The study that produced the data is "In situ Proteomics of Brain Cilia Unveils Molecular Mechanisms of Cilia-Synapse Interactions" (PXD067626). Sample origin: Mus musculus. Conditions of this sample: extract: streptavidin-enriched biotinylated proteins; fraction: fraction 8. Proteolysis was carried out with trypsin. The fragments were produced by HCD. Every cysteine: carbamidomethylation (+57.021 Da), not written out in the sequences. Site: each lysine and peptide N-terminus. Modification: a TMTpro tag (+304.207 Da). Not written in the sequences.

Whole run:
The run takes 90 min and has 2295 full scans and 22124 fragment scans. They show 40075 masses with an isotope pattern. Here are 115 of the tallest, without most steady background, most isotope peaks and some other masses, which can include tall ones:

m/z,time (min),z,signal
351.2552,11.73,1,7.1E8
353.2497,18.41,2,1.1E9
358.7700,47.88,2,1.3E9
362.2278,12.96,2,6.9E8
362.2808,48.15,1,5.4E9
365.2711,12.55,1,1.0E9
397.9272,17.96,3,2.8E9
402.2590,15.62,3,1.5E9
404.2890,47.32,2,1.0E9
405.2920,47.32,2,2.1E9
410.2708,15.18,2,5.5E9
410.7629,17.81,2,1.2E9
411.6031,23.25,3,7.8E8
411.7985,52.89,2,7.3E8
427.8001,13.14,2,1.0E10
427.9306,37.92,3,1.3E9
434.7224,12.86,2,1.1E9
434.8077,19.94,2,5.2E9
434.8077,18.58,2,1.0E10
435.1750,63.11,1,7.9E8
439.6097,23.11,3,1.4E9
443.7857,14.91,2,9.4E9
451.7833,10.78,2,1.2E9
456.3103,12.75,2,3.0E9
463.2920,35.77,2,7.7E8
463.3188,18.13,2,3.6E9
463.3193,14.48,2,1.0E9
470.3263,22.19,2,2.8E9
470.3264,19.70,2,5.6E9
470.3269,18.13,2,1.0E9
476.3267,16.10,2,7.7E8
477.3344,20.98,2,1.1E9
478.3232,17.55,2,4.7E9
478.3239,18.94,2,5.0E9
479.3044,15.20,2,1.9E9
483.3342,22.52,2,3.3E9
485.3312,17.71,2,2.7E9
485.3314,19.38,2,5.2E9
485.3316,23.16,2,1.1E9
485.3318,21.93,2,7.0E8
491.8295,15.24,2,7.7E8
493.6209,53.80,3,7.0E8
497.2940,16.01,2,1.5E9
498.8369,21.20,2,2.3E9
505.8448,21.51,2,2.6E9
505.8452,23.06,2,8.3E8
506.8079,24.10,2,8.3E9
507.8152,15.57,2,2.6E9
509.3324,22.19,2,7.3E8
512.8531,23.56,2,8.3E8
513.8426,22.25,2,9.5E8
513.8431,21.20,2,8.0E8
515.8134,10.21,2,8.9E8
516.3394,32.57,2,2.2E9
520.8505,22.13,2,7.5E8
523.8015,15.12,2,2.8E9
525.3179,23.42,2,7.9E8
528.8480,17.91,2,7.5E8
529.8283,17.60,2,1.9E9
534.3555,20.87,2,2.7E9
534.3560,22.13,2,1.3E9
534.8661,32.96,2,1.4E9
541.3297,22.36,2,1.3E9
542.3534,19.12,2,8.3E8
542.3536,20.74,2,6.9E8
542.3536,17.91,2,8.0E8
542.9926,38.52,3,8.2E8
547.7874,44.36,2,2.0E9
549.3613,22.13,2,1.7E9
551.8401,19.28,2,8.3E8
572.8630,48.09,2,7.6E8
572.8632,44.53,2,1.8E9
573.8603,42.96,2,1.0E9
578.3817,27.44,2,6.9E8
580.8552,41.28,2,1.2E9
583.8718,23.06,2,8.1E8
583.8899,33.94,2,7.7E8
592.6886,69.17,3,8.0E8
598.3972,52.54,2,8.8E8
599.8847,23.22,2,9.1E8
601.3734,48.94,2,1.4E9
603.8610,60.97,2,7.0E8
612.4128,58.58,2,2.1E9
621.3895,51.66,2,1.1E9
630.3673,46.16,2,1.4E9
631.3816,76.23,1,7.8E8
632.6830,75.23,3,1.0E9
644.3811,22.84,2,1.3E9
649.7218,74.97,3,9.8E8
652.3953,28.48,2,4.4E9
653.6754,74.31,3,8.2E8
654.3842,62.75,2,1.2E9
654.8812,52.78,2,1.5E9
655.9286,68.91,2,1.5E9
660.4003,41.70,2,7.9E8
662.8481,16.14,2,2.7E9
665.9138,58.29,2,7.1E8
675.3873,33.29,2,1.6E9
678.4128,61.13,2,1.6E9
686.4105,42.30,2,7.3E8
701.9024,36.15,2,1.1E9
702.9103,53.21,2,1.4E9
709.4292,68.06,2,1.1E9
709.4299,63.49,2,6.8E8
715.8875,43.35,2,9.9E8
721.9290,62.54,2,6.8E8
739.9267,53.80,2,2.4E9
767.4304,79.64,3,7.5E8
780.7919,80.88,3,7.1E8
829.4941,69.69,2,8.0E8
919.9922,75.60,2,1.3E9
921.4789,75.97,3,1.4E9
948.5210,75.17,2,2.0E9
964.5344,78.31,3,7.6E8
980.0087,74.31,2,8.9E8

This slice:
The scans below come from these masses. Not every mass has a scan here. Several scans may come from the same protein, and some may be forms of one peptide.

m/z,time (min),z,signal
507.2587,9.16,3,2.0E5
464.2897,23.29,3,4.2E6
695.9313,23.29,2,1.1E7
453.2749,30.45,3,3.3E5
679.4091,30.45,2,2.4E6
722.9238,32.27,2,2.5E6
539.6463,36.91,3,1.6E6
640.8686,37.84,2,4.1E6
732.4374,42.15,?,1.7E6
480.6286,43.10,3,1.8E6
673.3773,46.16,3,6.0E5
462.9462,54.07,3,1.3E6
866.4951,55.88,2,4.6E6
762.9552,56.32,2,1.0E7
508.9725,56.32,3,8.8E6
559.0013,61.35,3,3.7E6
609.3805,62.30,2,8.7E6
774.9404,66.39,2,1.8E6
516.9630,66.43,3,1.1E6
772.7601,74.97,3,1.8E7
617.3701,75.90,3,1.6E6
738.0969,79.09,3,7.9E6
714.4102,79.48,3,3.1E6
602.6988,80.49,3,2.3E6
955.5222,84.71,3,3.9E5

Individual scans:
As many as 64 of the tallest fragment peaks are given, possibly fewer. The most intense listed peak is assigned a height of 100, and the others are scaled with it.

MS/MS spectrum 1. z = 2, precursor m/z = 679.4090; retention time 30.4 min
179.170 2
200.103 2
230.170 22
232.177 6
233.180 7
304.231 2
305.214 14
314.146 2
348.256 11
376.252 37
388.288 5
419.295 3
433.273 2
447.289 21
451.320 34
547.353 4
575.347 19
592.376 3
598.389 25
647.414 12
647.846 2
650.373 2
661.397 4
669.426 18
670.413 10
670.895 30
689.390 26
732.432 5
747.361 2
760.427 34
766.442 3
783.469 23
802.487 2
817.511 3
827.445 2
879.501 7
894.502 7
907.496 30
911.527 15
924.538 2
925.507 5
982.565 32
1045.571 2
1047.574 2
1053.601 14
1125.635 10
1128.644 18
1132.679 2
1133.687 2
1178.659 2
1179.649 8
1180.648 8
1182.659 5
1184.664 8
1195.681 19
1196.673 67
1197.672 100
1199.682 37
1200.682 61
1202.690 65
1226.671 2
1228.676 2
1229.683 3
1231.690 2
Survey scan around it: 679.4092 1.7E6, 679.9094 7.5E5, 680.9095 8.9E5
Candidate: AAQNAFK
Confidence in the match: 99%
Ion assignments: 451.320 (y1), 598.389 (y2), 669.426 (y3), 783.469 (y4), 911.527 (y5), 982.565 (y6), 376.252 (b1), 447.289 (b2), 575.347 (b3), 689.390 (b4), 760.427 (b5), 907.496 (b6), 766.442 (y4-NH3), 894.502 (y5-NH3), 348.256 (a1), 419.295 (a2), 547.353 (a3), 661.397 (a4), 732.432 (a5), 879.501 (a6), 670.895 (precursor-NH3(2+)), 200.103 (int AQ), 314.146 (int AQN), 305.214 (intact tag)

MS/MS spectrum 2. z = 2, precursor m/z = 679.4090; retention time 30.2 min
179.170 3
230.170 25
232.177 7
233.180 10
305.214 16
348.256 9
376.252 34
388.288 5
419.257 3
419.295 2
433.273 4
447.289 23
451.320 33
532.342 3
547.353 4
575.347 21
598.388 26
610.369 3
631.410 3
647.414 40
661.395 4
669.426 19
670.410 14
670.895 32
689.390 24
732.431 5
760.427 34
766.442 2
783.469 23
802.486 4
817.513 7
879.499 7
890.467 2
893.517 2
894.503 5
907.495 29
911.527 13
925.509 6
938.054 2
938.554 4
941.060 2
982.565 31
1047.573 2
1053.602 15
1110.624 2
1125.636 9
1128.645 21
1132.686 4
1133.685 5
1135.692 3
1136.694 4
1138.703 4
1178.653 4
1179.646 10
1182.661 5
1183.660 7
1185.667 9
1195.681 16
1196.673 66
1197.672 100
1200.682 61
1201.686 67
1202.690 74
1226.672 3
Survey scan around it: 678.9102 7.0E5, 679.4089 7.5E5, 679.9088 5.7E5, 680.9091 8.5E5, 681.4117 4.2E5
The same precursor as scan 1 and at about the same time. Shared peaks include scan 1's b5, b6, y1, y2, y3, y4, y5 and y6.
Candidate: AAQNAFK
Confidence in the match: 99%
Ion assignments: 451.320 (y1), 598.388 (y2), 669.426 (y3), 783.469 (y4), 911.527 (y5), 982.565 (y6), 376.252 (b1), 447.289 (b2), 575.347 (b3), 689.390 (b4), 760.427 (b5), 907.495 (b6), 766.442 (y4-NH3), 894.503 (y5-NH3), 890.467 (b6-NH3), 348.256 (a1), 419.295 (a2), 547.353 (a3), 661.395 (a4), 732.431 (a5), 879.499 (a6), 670.895 (precursor-NH3(2+)), 305.214 (intact tag)

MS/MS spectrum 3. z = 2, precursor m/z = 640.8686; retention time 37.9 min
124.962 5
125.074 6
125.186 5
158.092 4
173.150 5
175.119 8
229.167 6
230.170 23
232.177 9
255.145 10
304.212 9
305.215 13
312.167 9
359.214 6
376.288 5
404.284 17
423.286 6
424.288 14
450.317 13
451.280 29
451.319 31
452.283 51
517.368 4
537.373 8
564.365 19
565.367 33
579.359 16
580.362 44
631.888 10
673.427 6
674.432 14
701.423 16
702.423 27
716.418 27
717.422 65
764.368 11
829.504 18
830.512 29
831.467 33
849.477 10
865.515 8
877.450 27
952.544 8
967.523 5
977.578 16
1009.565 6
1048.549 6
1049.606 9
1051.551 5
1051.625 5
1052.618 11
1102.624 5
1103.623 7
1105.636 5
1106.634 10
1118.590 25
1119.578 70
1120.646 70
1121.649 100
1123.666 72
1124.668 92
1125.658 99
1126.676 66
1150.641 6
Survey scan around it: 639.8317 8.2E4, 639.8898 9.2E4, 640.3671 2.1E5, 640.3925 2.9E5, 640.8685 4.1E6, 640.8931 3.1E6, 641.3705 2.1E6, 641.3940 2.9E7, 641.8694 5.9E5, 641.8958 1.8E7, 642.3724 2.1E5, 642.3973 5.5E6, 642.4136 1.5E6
Candidate: VLGQYSGPR
Confidence in the match: 90%
Ion assignments: 175.119 (y1), 764.368 (y7), 877.450 (y8), 404.284 (b1), 517.368 (b2), 865.515 (b5), 952.544 (b6), 1009.565 (b7), 158.092 (y1-NH3), 255.145 (y2-NH3), 312.167 (y3-NH3), 376.288 (a1), 305.215 (intact tag)

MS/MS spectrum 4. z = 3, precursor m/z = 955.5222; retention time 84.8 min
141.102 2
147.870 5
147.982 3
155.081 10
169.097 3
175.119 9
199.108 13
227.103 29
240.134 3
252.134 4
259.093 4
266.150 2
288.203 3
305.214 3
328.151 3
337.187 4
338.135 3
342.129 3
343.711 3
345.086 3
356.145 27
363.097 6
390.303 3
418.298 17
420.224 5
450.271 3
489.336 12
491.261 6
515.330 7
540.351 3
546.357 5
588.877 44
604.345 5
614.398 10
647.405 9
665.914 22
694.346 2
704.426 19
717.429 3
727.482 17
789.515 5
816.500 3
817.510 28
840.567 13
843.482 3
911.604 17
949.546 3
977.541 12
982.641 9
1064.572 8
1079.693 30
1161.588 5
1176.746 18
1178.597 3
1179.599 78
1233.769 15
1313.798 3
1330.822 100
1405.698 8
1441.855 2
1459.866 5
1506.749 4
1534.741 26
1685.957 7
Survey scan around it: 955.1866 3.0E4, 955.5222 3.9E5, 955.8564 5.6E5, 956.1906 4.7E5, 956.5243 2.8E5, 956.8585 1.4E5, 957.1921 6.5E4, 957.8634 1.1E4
Candidate: LAGTGLCSDPEEPGPPAAIIVNLLR
Confidence in the match: 99%
Ion assignments: 175.119 (y1), 288.203 (y2), 515.330 (y4), 614.398 (y5), 727.482 (y6), 840.567 (y7), 911.604 (y8), 982.641 (y9), 1079.693 (y10), 540.351 (y10(2+)), 1176.746 (y11), 588.877 (y11(2+)), 1233.769 (y12), 1330.822 (y13), 665.914 (y13(2+)), 1459.866 (y14), 1685.957 (y16), 843.482 (y16(2+)), 418.298 (b1), 489.336 (b2), 546.357 (b3), 647.405 (b4), 704.426 (b5), 817.510 (b6), 977.541 (b7), 1064.572 (b8), 1179.599 (b9), 1405.698 (b11), 1534.741 (b12), 1313.798 (y13-NH3), 1441.855 (y14-H2O), 1161.588 (b9-H2O), 390.303 (a1), 789.515 (a6), 949.546 (a7), 1506.749 (a12), 141.102 (int PA-CO), 155.081 (int PG), 169.097 (int PA), 199.108 (int PE-CO), 227.103 (int PE), 240.134 (int PAA), 252.134 (int PGP), 259.093 (int EE), 266.150 (int PPA), 337.187 (int PPAA), 338.135 (int PEE-H2O), 342.129 (int DPE), 345.086 (int CSD-H2O), 356.145 (int PEE), 363.097 (int CSD), 420.224 (int PGPPA), 450.271 (int PPAAI), 491.261 (int PGPPAA), 305.214 (intact tag)

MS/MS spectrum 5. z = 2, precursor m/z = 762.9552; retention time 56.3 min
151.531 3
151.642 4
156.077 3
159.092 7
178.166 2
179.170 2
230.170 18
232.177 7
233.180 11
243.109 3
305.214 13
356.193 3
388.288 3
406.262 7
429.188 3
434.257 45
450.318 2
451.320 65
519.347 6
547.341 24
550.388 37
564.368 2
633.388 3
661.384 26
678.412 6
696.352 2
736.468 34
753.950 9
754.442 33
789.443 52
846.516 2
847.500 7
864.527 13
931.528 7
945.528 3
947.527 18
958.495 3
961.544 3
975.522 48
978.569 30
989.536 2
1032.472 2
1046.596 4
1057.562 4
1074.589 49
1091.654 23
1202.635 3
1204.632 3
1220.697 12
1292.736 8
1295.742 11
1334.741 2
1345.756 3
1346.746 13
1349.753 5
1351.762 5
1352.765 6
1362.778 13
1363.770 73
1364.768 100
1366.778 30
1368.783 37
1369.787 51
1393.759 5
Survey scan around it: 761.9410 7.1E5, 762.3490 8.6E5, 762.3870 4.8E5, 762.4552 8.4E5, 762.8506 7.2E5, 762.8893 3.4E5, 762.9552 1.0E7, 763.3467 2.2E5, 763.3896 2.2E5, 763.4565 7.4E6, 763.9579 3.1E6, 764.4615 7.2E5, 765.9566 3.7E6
Candidate: EINQWVK
Confidence in the match: 99%
Ion assignments: 451.320 (y1), 550.388 (y2), 736.468 (y3), 864.527 (y4), 978.569 (y5), 1091.654 (y6), 434.257 (b1), 547.341 (b2), 661.384 (b3), 789.443 (b4), 975.522 (b5), 1074.589 (b6), 846.516 (y4-H2O), 847.500 (y4-NH3), 961.544 (y5-NH3), 958.495 (b5-NH3), 1057.562 (b6-NH3), 406.262 (a1), 519.347 (a2), 633.388 (a3), 947.527 (a5), 1046.596 (a6), 753.950 (precursor-H2O(2+)), 754.442 (precursor-NH3(2+)), 243.109 (int NQ), 356.193 (int INQ), 429.188 (int NQW), 159.092 (immonium W), 305.214 (intact tag)

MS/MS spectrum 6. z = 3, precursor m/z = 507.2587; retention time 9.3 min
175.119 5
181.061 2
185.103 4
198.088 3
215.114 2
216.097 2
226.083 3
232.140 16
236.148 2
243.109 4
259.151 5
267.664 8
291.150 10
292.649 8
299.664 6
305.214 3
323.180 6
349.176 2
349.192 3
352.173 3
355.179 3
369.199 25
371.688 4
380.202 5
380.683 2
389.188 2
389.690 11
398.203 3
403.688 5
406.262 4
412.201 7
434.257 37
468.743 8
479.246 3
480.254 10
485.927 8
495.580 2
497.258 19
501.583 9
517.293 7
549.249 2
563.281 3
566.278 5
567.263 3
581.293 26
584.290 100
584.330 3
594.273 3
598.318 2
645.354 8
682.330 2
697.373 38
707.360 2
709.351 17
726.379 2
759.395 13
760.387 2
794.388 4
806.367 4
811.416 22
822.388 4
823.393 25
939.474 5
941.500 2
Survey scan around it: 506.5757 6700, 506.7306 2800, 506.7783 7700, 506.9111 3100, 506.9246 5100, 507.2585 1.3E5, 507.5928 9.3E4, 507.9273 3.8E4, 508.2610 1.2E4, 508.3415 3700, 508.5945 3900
Candidate: EM(ox)QNLSQHGR
Confidence in the match: 99%
Ion assignments: 175.119 (y1), 232.140 (y2), 369.199 (y3), 185.103 (y3(2+)), 497.258 (y4), 584.290 (y5), 292.649 (y5(2+)), 697.373 (y6), 349.192 (y6(2+)), 811.416 (y7), 939.474 (y8), 434.257 (b1), 581.293 (b2), 709.351 (b3), 823.393 (b4), 215.114 (y2-NH3), 352.173 (y3-NH3), 479.246 (y4-H2O), 566.278 (y5-H2O), 567.263 (y5-NH3), 794.388 (y7-NH3), 517.293 (b2-CH4SO), 563.281 (b2-H2O), 645.354 (b3-CH4SO), 759.395 (b4-CH4SO), 806.367 (b4-NH3), 406.262 (a1), 485.927 (precursor-CH4SO(3+)), 501.583 (precursor-NH3(3+)), 760.387 (precursor(2+)), 198.088 (int SQ-H2O), 216.097 (int SQ), 243.109 (int QN), 305.214 (intact tag)

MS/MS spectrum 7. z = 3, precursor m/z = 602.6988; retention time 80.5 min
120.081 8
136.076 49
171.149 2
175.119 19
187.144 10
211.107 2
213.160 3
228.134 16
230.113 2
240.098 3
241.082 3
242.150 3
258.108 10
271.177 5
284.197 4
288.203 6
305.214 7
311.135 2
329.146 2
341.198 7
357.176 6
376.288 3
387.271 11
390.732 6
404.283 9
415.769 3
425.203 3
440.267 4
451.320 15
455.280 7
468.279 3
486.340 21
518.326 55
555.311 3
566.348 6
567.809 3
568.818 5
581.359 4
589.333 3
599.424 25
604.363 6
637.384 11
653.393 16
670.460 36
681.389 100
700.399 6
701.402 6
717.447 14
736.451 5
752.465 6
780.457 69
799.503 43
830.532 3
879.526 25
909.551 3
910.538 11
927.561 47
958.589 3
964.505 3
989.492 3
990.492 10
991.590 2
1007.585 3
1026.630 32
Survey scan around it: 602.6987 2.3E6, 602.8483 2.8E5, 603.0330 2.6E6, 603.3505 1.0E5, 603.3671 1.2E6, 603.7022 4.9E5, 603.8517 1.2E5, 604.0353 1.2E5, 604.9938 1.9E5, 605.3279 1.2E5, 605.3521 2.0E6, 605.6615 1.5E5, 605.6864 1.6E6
Candidate: VNYVVQEAIVVIR
Confidence in the match: 99%
Ion assignments: 175.119 (y1), 288.203 (y2), 387.271 (y3), 486.340 (y4), 599.424 (y5), 670.460 (y6), 799.503 (y7), 927.561 (y8), 1026.630 (y9), 404.283 (b1), 518.326 (b2), 681.389 (b3), 780.457 (b4), 879.526 (b5), 1007.585 (b6), 271.177 (y2-NH3), 909.551 (y8-H2O), 910.538 (y8-NH3), 455.280 (y8-H2O(2+)), 376.288 (a1), 653.393 (a3), 752.465 (a4), 213.160 (int IV), 228.134 (int VQ), 230.113 (int QE-CO), 240.098 (int QE-H2O), 258.108 (int QE), 284.197 (int AIV), 311.135 (int QEA-H2O), 329.146 (int QEA), 357.176 (int VQE), 136.076 (immonium Y), 305.214 (intact tag)

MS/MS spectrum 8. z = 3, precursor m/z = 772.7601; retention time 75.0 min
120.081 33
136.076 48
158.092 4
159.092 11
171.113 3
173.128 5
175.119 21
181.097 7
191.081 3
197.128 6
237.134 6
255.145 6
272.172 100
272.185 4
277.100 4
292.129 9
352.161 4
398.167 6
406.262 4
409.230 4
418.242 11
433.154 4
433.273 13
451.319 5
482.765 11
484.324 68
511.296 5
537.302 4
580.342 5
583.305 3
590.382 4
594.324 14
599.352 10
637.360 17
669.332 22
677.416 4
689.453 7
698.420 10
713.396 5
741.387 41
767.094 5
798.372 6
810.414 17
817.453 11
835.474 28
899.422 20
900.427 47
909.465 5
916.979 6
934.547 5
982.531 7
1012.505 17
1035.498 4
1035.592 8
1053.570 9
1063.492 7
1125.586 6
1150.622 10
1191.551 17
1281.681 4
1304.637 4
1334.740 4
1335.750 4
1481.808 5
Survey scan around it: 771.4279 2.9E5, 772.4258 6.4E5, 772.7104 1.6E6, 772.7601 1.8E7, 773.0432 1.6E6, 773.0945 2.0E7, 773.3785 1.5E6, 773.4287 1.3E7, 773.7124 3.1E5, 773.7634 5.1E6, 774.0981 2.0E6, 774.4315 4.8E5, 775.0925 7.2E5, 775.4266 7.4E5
Candidate: QFGPTFALDTVHVDPVIR
Confidence in the match: 99%
Ion assignments: 175.119 (y1), 484.324 (y4), 599.352 (y5), 698.420 (y6), 418.242 (y7(2+)), 934.547 (y8), 1035.592 (y9), 1150.622 (y10), 1334.740 (y12), 433.273 (b1), 580.342 (b2), 637.360 (b3), 982.531 (b6), 1053.570 (b7), 1281.681 (b9), 1481.808 (b11), 916.979 (b14(2+)), 158.092 (y1-NH3), 817.453 (b5-H2O), 352.161 (int HVD), 120.081 (immonium F), 1335.750 (y12 iso1)

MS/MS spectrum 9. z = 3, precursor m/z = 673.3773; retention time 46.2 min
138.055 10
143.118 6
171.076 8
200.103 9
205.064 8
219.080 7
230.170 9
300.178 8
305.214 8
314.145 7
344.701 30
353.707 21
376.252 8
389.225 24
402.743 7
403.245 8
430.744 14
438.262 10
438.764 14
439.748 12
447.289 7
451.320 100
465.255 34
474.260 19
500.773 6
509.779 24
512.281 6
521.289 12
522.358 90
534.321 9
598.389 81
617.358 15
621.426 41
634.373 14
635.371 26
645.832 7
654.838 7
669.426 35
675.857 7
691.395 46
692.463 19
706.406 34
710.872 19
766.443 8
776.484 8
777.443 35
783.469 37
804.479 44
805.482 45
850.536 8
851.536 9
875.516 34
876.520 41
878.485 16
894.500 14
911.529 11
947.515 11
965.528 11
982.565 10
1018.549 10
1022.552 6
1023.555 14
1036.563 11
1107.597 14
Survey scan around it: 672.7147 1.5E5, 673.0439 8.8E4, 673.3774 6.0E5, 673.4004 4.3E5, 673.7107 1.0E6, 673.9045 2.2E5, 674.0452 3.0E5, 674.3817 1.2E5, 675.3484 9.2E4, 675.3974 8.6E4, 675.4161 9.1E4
Relative to scan 1, this peptide measures about 660.31 Da heavier. Shared peaks include scan 1's b1, b2, y1, y2, y3, y4, y5 and y6.
Candidate: AASTAATSAAQNAFK
Confidence in the match: 99%
Ion assignments: 451.320 (y1), 598.389 (y2), 669.426 (y3), 783.469 (y4), 911.529 (y5), 982.565 (y6), 376.252 (b1), 447.289 (b2), 534.321 (b3), 635.371 (b4), 706.406 (b5), 777.443 (b6), 878.485 (b7), 965.528 (b8), 1036.563 (b9), 1107.597 (b10), 766.443 (y4-NH3), 894.500 (y5-NH3), 617.358 (b4-H2O), 947.515 (b8-H2O), 1018.549 (b9-H2O), 314.145 (int AQN), 305.214 (intact tag)

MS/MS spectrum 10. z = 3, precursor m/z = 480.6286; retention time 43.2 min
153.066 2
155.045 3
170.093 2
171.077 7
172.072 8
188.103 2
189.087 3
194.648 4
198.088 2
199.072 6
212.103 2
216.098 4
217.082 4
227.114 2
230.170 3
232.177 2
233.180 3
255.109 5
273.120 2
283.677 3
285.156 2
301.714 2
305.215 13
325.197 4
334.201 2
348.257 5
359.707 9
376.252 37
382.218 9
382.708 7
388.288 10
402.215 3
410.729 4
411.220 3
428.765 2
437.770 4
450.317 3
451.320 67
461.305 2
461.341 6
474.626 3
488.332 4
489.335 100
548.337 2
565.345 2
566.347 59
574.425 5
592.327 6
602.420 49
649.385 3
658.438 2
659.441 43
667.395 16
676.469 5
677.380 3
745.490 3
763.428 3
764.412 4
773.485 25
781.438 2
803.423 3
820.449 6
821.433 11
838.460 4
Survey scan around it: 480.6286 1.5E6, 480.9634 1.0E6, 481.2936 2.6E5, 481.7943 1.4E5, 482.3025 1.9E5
Candidate: ALLGNTDK
Confidence in the match: 99%
Ion assignments: 451.320 (y1), 566.347 (y2), 283.677 (y2(2+)), 667.395 (y3), 334.201 (y3(2+)), 781.438 (y4), 838.460 (y5), 376.252 (b1), 489.335 (b2), 602.420 (b3), 659.441 (b4), 773.485 (b5), 548.337 (y2-H2O), 649.385 (y3-H2O), 325.197 (y3-H2O(2+)), 763.428 (y4-H2O), 764.412 (y4-NH3), 382.218 (y4-H2O(2+)), 382.708 (y4-NH3(2+)), 820.449 (y5-H2O), 821.433 (y5-NH3), 410.729 (y5-H2O(2+)), 411.220 (y5-NH3(2+)), 348.257 (a1), 461.341 (a2), 574.425 (a3), 745.490 (a5), 474.626 (precursor-H2O(3+)), 172.072 (int GN), 188.103 (int NT-CO), 189.087 (int TD-CO), 198.088 (int NT-H2O), 199.072 (int TD-H2O), 216.098 (int NT), 217.082 (int TD), 255.109 (int GNT-H2O), 273.120 (int GNT), 285.156 (int LGN), 305.215 (intact tag)

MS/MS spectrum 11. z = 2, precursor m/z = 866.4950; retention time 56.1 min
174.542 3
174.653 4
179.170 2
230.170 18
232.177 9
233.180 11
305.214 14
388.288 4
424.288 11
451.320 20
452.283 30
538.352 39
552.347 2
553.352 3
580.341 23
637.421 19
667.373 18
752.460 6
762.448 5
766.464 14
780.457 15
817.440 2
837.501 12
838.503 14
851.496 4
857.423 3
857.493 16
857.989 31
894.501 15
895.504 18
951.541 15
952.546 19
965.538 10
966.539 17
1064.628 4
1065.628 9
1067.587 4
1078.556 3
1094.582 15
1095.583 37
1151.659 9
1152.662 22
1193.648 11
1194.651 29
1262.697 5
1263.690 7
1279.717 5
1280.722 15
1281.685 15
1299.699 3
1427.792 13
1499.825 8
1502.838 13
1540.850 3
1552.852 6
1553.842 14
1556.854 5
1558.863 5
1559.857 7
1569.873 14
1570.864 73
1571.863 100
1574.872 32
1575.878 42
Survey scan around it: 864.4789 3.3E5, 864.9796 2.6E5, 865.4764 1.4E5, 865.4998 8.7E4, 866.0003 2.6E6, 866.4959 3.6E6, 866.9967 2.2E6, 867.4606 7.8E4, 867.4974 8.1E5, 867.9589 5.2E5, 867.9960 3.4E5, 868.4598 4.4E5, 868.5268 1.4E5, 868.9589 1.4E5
Candidate: FQSLNAEVSK selected as M+1
Confidence in the match: 90%
Ion assignments: 451.320 (y1), 538.352 (y2), 637.421 (y3), 766.464 (y4), 837.501 (y5), 951.541 (y6), 1064.628 (y7), 1151.659 (y8), 1279.717 (y9), 452.283 (b1), 580.341 (b2), 667.373 (b3), 780.457 (b4), 894.501 (b5), 965.538 (b6), 1094.582 (b7), 1193.648 (b8), 1262.697 (y9-NH3), 762.448 (b4-H2O), 424.288 (a1), 552.347 (a2), 752.460 (a4), 857.493 (precursor-NH3(2+)), 305.214 (intact tag), 553.352 (a2 iso1), 838.503 (y5 iso1), 857.989 (precursor-NH3(2+) iso1), 895.504 (b5 iso1), 952.546 (y6 iso1), 966.539 (b6 iso1), 1065.628 (y7 iso1), 1095.583 (b7 iso1), 1152.662 (y8 iso1), 1194.651 (b8 iso1), 1263.690 (y9-NH3 iso1), 1280.722 (y9 iso1)

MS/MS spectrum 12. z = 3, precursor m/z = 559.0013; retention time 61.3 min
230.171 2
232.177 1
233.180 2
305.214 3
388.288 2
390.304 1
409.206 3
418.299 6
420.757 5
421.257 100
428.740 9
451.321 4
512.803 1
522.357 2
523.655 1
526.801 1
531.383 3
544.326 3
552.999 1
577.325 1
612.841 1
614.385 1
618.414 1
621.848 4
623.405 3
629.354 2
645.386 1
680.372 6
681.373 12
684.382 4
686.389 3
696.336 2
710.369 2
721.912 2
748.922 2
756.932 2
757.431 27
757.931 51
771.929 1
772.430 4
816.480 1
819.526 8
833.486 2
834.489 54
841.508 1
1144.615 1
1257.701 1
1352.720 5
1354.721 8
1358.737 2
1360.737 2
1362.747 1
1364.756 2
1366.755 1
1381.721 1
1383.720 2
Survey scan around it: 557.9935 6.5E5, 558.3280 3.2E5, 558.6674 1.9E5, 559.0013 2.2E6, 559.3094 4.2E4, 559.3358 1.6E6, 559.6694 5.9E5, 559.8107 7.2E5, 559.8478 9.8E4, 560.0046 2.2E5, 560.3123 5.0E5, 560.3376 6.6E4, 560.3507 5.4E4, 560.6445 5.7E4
Candidate: unknown

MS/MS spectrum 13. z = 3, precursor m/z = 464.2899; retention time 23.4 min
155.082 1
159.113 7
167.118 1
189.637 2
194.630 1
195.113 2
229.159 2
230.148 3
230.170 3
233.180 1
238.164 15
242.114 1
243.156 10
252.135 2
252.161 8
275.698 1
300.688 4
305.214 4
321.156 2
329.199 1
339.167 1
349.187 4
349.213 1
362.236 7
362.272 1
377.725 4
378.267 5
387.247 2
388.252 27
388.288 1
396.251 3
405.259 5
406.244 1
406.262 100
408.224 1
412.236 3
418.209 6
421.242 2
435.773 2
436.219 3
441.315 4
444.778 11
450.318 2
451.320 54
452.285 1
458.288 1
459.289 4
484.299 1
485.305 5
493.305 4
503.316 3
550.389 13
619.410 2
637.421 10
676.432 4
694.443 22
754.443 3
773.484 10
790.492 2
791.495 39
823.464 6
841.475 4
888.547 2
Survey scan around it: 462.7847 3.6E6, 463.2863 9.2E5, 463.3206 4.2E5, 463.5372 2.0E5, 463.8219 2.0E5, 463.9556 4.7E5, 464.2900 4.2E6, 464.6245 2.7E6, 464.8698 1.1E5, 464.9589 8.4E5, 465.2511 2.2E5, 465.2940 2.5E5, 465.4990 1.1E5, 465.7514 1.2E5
Candidate: TPPPGSVK
Confidence in the match: 99%
Ion assignments: 451.320 (y1), 550.389 (y2), 275.698 (y2(2+)), 637.421 (y3), 694.443 (y4), 791.495 (y5), 396.251 (y5(2+)), 888.547 (y6), 444.778 (y6(2+)), 493.305 (y7(2+)), 406.262 (b1), 503.316 (b2), 754.443 (b5), 841.475 (b6), 619.410 (y3-H2O), 676.432 (y4-H2O), 773.484 (y5-H2O), 387.247 (y5-H2O(2+)), 435.773 (y6-H2O(2+)), 484.299 (y7-H2O(2+)), 485.305 (b2-H2O), 823.464 (b6-H2O), 378.267 (a1), 458.288 (precursor-H2O(3+)), 155.082 (int PG), 167.118 (int PP-CO), 195.113 (int PP), 242.114 (int PGS), 252.135 (int PPG), 339.167 (int PPGS), 349.187 (int PPPG), 436.219 (int PPPGS), 305.214 (intact tag)

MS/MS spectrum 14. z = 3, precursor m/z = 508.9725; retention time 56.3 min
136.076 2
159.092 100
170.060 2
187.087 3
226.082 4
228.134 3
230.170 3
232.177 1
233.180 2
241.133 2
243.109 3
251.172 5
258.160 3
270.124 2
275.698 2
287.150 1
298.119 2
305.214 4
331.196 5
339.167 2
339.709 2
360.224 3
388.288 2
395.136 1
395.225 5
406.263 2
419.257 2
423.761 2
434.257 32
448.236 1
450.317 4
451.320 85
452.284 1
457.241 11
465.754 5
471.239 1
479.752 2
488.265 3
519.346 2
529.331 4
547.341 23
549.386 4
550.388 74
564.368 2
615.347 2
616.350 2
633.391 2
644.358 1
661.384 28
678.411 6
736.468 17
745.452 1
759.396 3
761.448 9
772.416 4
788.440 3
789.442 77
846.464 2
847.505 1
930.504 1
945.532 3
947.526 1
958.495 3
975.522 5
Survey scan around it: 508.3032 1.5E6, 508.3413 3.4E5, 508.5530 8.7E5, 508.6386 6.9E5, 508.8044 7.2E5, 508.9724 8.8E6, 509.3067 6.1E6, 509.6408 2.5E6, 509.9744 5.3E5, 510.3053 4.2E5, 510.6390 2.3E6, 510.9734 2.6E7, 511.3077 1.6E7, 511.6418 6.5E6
The same neutral mass as scan 5, at another charge and at about the same time. The peaks in common include that scan's b1, b2, b3, b4, b5, y1, y2 and y3.
Candidate: EINQWVK
Confidence in the match: 99%
Ion assignments: 451.320 (y1), 550.388 (y2), 275.698 (y2(2+)), 736.468 (y3), 434.257 (b1), 547.341 (b2), 661.384 (b3), 789.442 (b4), 975.522 (b5), 360.224 (y3-NH3(2+)), 847.505 (y4-NH3), 529.331 (b2-H2O), 644.358 (b3-NH3), 772.416 (b4-NH3), 958.495 (b5-NH3), 406.263 (a1), 519.346 (a2), 633.391 (a3), 761.448 (a4), 947.526 (a5), 228.134 (int IN), 243.109 (int NQ), 159.092 (immonium W), 305.214 (intact tag)

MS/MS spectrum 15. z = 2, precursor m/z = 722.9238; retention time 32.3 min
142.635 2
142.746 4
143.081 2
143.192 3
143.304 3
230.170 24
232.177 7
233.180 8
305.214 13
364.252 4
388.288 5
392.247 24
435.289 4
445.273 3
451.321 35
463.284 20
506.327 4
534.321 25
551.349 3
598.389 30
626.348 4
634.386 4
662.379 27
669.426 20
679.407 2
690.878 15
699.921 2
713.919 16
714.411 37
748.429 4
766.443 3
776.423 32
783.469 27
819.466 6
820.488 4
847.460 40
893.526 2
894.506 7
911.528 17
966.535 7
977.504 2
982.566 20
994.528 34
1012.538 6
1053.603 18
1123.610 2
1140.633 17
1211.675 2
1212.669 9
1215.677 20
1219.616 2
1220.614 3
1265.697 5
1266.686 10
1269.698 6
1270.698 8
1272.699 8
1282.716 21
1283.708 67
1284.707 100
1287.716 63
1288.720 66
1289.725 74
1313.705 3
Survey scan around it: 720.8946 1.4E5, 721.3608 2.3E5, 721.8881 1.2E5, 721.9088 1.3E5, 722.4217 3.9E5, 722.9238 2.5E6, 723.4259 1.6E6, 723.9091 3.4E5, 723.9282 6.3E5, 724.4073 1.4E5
Relative to scan 1, the neutral mass is about 87.03 Da heavier. Recurring here: that scan's y1, y2, y3, y4, y5 and y6. Moved by the same mass: scan 1's b1 to 463.284 (b2 here), b2 to 534.321 (b3 here), b3 to 662.379 (b4 here), b4 to 776.423 (b5 here), b5 to 847.460 (b6 here).
Candidate: SAAQNAFK
Confidence in the match: 99%
Ion assignments: 451.321 (y1), 598.389 (y2), 669.426 (y3), 783.469 (y4), 911.528 (y5), 982.566 (y6), 1053.603 (y7), 392.247 (b1), 463.284 (b2), 534.321 (b3), 662.379 (b4), 776.423 (b5), 847.460 (b6), 994.528 (b7), 766.443 (y4-NH3), 894.506 (y5-NH3), 445.273 (b2-H2O), 977.504 (b7-NH3), 364.252 (a1), 435.289 (a2), 506.327 (a3), 634.386 (a4), 748.429 (a5), 819.466 (a6), 966.535 (a7), 713.919 (precursor-H2O(2+)), 714.411 (precursor-NH3(2+)), 143.081 (int AA), 305.214 (intact tag)

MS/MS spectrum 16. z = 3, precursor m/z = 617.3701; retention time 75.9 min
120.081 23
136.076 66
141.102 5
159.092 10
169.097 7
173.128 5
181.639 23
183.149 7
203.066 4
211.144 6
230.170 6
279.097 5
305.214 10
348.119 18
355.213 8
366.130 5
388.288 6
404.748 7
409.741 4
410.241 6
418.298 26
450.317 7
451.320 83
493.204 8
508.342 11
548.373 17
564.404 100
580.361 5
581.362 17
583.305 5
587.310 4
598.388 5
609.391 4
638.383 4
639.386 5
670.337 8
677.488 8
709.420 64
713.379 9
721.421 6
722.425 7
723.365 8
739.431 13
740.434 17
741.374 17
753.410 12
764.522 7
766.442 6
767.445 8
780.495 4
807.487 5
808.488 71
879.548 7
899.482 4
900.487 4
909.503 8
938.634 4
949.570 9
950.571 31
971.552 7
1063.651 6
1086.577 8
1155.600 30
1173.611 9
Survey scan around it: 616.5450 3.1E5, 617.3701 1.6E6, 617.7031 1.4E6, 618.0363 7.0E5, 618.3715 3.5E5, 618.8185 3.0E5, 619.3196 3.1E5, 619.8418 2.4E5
Candidate: IYQVYDSILK
Confidence in the match: 99%
Ion assignments: 451.320 (y1), 564.404 (y2), 677.488 (y3), 764.522 (y4), 879.548 (y5), 418.298 (b1), 581.362 (b2), 709.420 (b3), 808.488 (b4), 971.552 (b5), 1086.577 (b6), 1173.611 (b7), 1155.600 (b7-H2O), 780.495 (a4), 203.066 (int DS), 279.097 (int YD), 348.119 (int YDS-H2O), 366.130 (int YDS), 136.076 (immonium Y), 305.214 (intact tag)

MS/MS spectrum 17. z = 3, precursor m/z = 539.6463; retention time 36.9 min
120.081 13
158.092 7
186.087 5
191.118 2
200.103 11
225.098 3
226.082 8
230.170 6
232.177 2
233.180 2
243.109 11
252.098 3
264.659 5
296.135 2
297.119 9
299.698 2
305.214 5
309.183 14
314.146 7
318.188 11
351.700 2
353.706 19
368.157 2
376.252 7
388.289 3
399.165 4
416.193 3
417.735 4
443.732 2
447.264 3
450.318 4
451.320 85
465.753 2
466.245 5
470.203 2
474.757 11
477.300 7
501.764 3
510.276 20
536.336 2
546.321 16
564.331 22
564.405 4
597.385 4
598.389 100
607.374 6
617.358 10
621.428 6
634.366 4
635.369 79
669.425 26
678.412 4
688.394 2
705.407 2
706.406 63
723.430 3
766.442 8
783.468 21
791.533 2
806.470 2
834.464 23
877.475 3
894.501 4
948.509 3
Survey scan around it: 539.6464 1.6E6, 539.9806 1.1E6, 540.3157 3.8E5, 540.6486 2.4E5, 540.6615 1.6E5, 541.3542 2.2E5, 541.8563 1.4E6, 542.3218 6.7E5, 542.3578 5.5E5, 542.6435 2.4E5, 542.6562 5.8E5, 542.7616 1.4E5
Relative to scan 15, this peptide measures about 172.08 Da heavier. The peaks in common include scan 15's y1, y2, y3 and y4. Shifted by that mass: scan 15's b1 to 564.331 (b3 here), b2 to 635.369 (b4 here), b3 to 706.406 (b5 here), b4 to 834.464 (b6 here), b5 to 948.509 (b7 here).
Candidate: ATSAAQNAFK
Confidence in the match: 99%
Ion assignments: 451.320 (y1), 598.389 (y2), 299.698 (y2(2+)), 669.425 (y3), 783.468 (y4), 376.252 (b1), 477.300 (b2), 564.331 (b3), 635.369 (b4), 706.406 (b5), 834.464 (b6), 948.509 (b7), 766.442 (y4-NH3), 894.501 (y5-NH3), 546.321 (b3-H2O), 617.358 (b4-H2O), 688.394 (b5-H2O), 536.336 (a3), 607.374 (a4), 678.412 (a5), 806.470 (a6), 158.092 (int NA-CO), 186.087 (int NA), 200.103 (int AQ), 243.109 (int QN), 314.146 (int AQN), 120.081 (immonium F), 305.214 (intact tag)

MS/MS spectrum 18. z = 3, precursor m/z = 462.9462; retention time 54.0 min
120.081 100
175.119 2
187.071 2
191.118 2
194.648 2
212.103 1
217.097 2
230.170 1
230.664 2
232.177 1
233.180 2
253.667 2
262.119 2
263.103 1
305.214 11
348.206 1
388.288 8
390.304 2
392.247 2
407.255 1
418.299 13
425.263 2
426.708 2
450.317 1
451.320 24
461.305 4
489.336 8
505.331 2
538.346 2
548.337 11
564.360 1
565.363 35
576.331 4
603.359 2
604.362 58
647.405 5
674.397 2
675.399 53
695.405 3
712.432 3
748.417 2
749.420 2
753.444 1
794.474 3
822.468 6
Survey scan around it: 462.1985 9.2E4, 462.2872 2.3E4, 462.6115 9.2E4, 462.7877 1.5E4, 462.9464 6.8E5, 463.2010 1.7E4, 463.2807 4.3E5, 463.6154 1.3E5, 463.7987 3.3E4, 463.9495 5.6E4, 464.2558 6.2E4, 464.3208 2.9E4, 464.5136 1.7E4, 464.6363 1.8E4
Candidate: LADAFNK
Confidence in the match: 99%
Ion assignments: 451.320 (y1), 565.363 (y2), 712.432 (y3), 418.299 (b1), 489.336 (b2), 604.362 (b3), 675.399 (b4), 822.468 (b5), 548.337 (y2-NH3), 695.405 (y3-NH3), 348.206 (y3-NH3(2+)), 390.304 (a1), 647.405 (a4), 794.474 (a5), 187.071 (int AD), 262.119 (int FN), 120.081 (immonium F), 305.214 (intact tag)

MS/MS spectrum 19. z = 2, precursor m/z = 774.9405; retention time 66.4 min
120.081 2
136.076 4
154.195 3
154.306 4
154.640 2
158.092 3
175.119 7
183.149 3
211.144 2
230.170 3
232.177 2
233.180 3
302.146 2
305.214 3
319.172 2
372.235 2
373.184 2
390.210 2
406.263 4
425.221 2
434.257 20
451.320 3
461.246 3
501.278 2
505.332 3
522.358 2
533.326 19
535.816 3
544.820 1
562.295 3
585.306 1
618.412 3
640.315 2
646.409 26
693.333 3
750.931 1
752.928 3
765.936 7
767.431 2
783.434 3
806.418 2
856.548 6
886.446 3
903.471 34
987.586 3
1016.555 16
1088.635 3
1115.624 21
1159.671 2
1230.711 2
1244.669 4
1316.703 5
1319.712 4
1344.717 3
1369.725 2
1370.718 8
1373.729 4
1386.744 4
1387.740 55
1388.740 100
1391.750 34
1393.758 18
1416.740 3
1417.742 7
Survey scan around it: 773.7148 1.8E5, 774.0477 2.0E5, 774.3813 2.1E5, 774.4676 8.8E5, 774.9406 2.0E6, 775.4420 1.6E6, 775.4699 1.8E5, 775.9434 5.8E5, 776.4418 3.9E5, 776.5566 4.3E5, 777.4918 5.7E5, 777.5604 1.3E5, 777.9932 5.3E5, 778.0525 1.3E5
Candidate: EVLPLMTAAGSR
Confidence in the match: 99%
Ion assignments: 175.119 (y1), 319.172 (y3), 390.210 (y4), 461.246 (y5), 562.295 (y6), 693.333 (y7), 806.418 (y8), 903.471 (y9), 1016.555 (y10), 1115.624 (y11), 434.257 (b1), 533.326 (b2), 646.409 (b3), 856.548 (b5), 987.586 (b6), 1088.635 (b7), 1159.671 (b8), 1230.711 (b9), 158.092 (y1-NH3), 302.146 (y3-NH3), 373.184 (y4-NH3), 886.446 (y9-NH3), 406.263 (a1), 505.332 (a2), 618.412 (a3), 765.936 (precursor-H2O(2+)), 585.306 (int PLMTAA), 305.214 (intact tag)

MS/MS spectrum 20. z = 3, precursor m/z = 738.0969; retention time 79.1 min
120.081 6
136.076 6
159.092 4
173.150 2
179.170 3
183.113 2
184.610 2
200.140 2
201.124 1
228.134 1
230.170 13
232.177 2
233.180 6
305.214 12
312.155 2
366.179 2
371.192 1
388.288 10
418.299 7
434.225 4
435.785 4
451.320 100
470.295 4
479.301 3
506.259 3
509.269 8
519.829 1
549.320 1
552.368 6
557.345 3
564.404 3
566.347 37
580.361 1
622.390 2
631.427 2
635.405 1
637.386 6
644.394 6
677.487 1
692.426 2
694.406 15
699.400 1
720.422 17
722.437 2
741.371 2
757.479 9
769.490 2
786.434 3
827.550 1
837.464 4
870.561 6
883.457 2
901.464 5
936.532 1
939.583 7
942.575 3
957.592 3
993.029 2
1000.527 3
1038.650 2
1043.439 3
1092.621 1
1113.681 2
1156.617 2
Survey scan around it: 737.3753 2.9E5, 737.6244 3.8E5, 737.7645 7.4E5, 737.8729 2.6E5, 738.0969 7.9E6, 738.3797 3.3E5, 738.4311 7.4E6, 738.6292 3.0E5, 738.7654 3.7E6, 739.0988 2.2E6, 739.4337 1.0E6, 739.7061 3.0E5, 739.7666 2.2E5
Candidate: IPELLSVGVVDSM(ox)TK
Confidence in the match: 99%
Ion assignments: 451.320 (y1), 552.368 (y2), 699.400 (y3), 786.434 (y4), 901.464 (y5), 1000.527 (y6), 1156.617 (y8), 418.299 (b1), 644.394 (b3), 757.479 (b4), 870.561 (b5), 957.592 (b6), 1113.681 (b8), 635.405 (y3-CH4SO), 722.437 (y4-CH4SO), 837.464 (y5-CH4SO), 883.457 (y5-H2O), 936.532 (y6-CH4SO), 1092.621 (y8-CH4SO), 939.583 (b6-H2O), 1038.650 (b7-H2O), 183.113 (int LS-H2O), 201.124 (int LS), 371.192 (int GVVD), 305.214 (intact tag)

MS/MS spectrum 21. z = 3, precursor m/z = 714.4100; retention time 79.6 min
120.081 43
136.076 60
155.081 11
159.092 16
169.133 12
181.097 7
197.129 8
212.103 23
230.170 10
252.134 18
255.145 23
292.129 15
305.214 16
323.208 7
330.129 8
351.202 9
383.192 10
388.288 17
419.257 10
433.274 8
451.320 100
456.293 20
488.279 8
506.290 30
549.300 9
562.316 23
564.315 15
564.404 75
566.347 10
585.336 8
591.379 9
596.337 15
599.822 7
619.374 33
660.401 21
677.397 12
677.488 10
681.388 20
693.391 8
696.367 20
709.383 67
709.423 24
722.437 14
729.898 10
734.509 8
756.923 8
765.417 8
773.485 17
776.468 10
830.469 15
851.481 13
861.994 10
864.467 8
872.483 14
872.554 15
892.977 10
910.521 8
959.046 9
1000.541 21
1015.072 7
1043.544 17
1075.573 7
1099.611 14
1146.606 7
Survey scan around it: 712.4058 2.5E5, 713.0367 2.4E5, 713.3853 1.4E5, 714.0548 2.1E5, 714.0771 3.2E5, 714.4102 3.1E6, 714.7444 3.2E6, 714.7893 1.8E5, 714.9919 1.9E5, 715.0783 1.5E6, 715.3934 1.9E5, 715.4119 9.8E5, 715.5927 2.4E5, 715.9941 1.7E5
Against scan 16, this peptide measures about 291.12 Da heavier. The peaks in common include that scan's y1, y2 and y3. Shifted by that mass: that scan's b1 to 709.423 (b3 here), b2 to 872.483 (b4 here), b3 to 1000.541 (b5 here), b4 to 1099.611 (b6 here).
Candidate: QYIYQVYDSILK
Confidence in the match: 99%
Ion assignments: 451.320 (y1), 564.404 (y2), 677.488 (y3), 433.274 (b1), 596.337 (b2), 709.423 (b3), 872.483 (b4), 1000.541 (b5), 1099.611 (b6), 136.076 (immonium Y), 305.214 (intact tag)

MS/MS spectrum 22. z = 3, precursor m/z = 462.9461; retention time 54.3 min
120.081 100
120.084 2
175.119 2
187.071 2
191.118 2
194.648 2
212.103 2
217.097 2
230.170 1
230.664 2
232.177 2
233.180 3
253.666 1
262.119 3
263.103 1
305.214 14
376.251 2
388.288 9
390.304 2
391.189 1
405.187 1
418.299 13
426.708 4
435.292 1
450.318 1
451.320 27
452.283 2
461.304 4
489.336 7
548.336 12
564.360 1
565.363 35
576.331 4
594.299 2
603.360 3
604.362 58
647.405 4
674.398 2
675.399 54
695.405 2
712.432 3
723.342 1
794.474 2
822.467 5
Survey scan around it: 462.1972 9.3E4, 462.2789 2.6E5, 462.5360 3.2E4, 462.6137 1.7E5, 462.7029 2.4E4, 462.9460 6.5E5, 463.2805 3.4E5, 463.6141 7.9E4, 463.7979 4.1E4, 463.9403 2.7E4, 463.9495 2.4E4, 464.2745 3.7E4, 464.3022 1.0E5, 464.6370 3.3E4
The same precursor as scan 18 and at about the same time. Shared peaks include scan 18's b1, b2, b3, b4, b5, y1, y2 and y3.
Candidate: LADAFNK
Confidence in the match: 99%
Ion assignments: 451.320 (y1), 565.363 (y2), 712.432 (y3), 418.299 (b1), 489.336 (b2), 604.362 (b3), 675.399 (b4), 822.467 (b5), 548.336 (y2-NH3), 695.405 (y3-NH3), 390.304 (a1), 647.405 (a4), 794.474 (a5), 187.071 (int AD), 262.119 (int FN), 120.081 (immonium F), 305.214 (intact tag)

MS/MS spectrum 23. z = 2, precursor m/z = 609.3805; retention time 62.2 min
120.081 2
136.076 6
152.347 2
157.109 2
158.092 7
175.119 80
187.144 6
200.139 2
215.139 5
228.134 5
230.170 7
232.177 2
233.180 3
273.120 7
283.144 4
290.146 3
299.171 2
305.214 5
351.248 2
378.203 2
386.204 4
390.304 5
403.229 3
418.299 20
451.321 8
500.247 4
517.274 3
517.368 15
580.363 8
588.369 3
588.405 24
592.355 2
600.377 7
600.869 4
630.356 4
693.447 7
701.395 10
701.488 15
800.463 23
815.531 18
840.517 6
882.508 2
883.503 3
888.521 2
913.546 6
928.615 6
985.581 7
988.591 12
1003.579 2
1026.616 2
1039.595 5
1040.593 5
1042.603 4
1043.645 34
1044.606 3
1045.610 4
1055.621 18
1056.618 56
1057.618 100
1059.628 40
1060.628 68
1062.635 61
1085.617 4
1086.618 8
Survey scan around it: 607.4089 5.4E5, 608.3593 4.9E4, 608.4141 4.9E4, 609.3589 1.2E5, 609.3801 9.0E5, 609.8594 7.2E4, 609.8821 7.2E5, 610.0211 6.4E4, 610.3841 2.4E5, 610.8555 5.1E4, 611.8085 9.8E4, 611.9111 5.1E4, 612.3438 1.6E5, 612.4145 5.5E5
Candidate: LVALNLDR
Confidence in the match: 99%
Ion assignments: 175.119 (y1), 290.146 (y2), 403.229 (y3), 517.274 (y4), 630.356 (y5), 701.395 (y6), 800.463 (y7), 418.299 (b1), 517.368 (b2), 588.405 (b3), 701.488 (b4), 815.531 (b5), 928.615 (b6), 1043.645 (b7), 157.109 (y1-H2O), 158.092 (y1-NH3), 273.120 (y2-NH3), 386.204 (y3-NH3), 500.247 (y4-NH3), 1026.616 (b7-NH3), 390.304 (a1), 600.377 (precursor-H2O(2+)), 600.869 (precursor-NH3(2+)), 299.171 (int ALN), 305.214 (intact tag)

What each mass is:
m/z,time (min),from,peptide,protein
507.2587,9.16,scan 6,EM(ox)QNLSQHGR,Scamp1
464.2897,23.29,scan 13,TPPPGSVK,Scamp1
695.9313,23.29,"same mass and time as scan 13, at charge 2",TPPPGSVK,Scamp1
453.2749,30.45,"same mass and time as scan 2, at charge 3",AAQNAFK,Scamp1
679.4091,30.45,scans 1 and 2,AAQNAFK,Scamp1
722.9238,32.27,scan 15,SAAQNAFK,Scamp1
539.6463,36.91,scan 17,ATSAAQNAFK,Scamp1
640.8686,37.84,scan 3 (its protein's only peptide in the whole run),VLGQYSGPR,Sez6 (rests on one peptide)
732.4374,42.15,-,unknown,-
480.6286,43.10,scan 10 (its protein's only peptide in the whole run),ALLGNTDK,Tbrg4 (rests on one peptide)
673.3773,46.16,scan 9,AASTAATSAAQNAFK,Scamp1
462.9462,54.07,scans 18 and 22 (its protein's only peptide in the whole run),LADAFNK,Xpo4 (rests on one peptide)
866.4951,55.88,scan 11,FQSLNAEVSK selected as M+1,Serpinb1a
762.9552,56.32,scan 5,EINQWVK,Serpinb1a (or a close relative)
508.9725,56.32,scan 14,EINQWVK,Serpinb1a (or a close relative)
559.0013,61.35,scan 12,unknown,-
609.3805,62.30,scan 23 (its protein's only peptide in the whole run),LVALNLDR,Mrps16 (rests on one peptide)
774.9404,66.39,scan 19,EVLPLMTAAGSR,Nlrx1
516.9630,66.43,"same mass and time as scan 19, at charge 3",EVLPLMTAAGSR,Nlrx1
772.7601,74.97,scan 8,QFGPTFALDTVHVDPVIR,Nlrx1
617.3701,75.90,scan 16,IYQVYDSILK,Ap2b1
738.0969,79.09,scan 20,IPELLSVGVVDSM(ox)TK,Serpinb1a
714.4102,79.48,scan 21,QYIYQVYDSILK,Ap2b1
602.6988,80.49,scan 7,VNYVVQEAIVVIR,Ap2b1
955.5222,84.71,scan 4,LAGTGLCSDPEEPGPPAAIIVNLLR,Nlrx1

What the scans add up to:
- Scans 1, 2, 6, 9, 13, 15 and 17: 6 peptides of Secretory carrier-associated membrane protein 1 (Scamp1, Q8K021). These scans cover residues 45-52, 107-116 and 320-334 of its 338 residues.
- Scans 4, 8 and 19: 3 peptides of NLR family member X1 (Nlrx1, Q3TL44). These scans cover residues 99-116, 225-236 and 253-277 of its 975 residues.
- Scans 5, 11, 14 and 20: 3 peptides of Leukocyte elastase inhibitor A (Serpinb1a, Q9D154). These scans cover residues 70-79, 131-137 and 144-158 of its 379 residues. 1 of the peptides could also come from a close relative.
- Scans 7, 16 and 21: 3 peptides of AP-2 complex subunit beta (Ap2b1, Q9DBG3). These scans cover residues 403-415 and 925-936 of its 937 residues.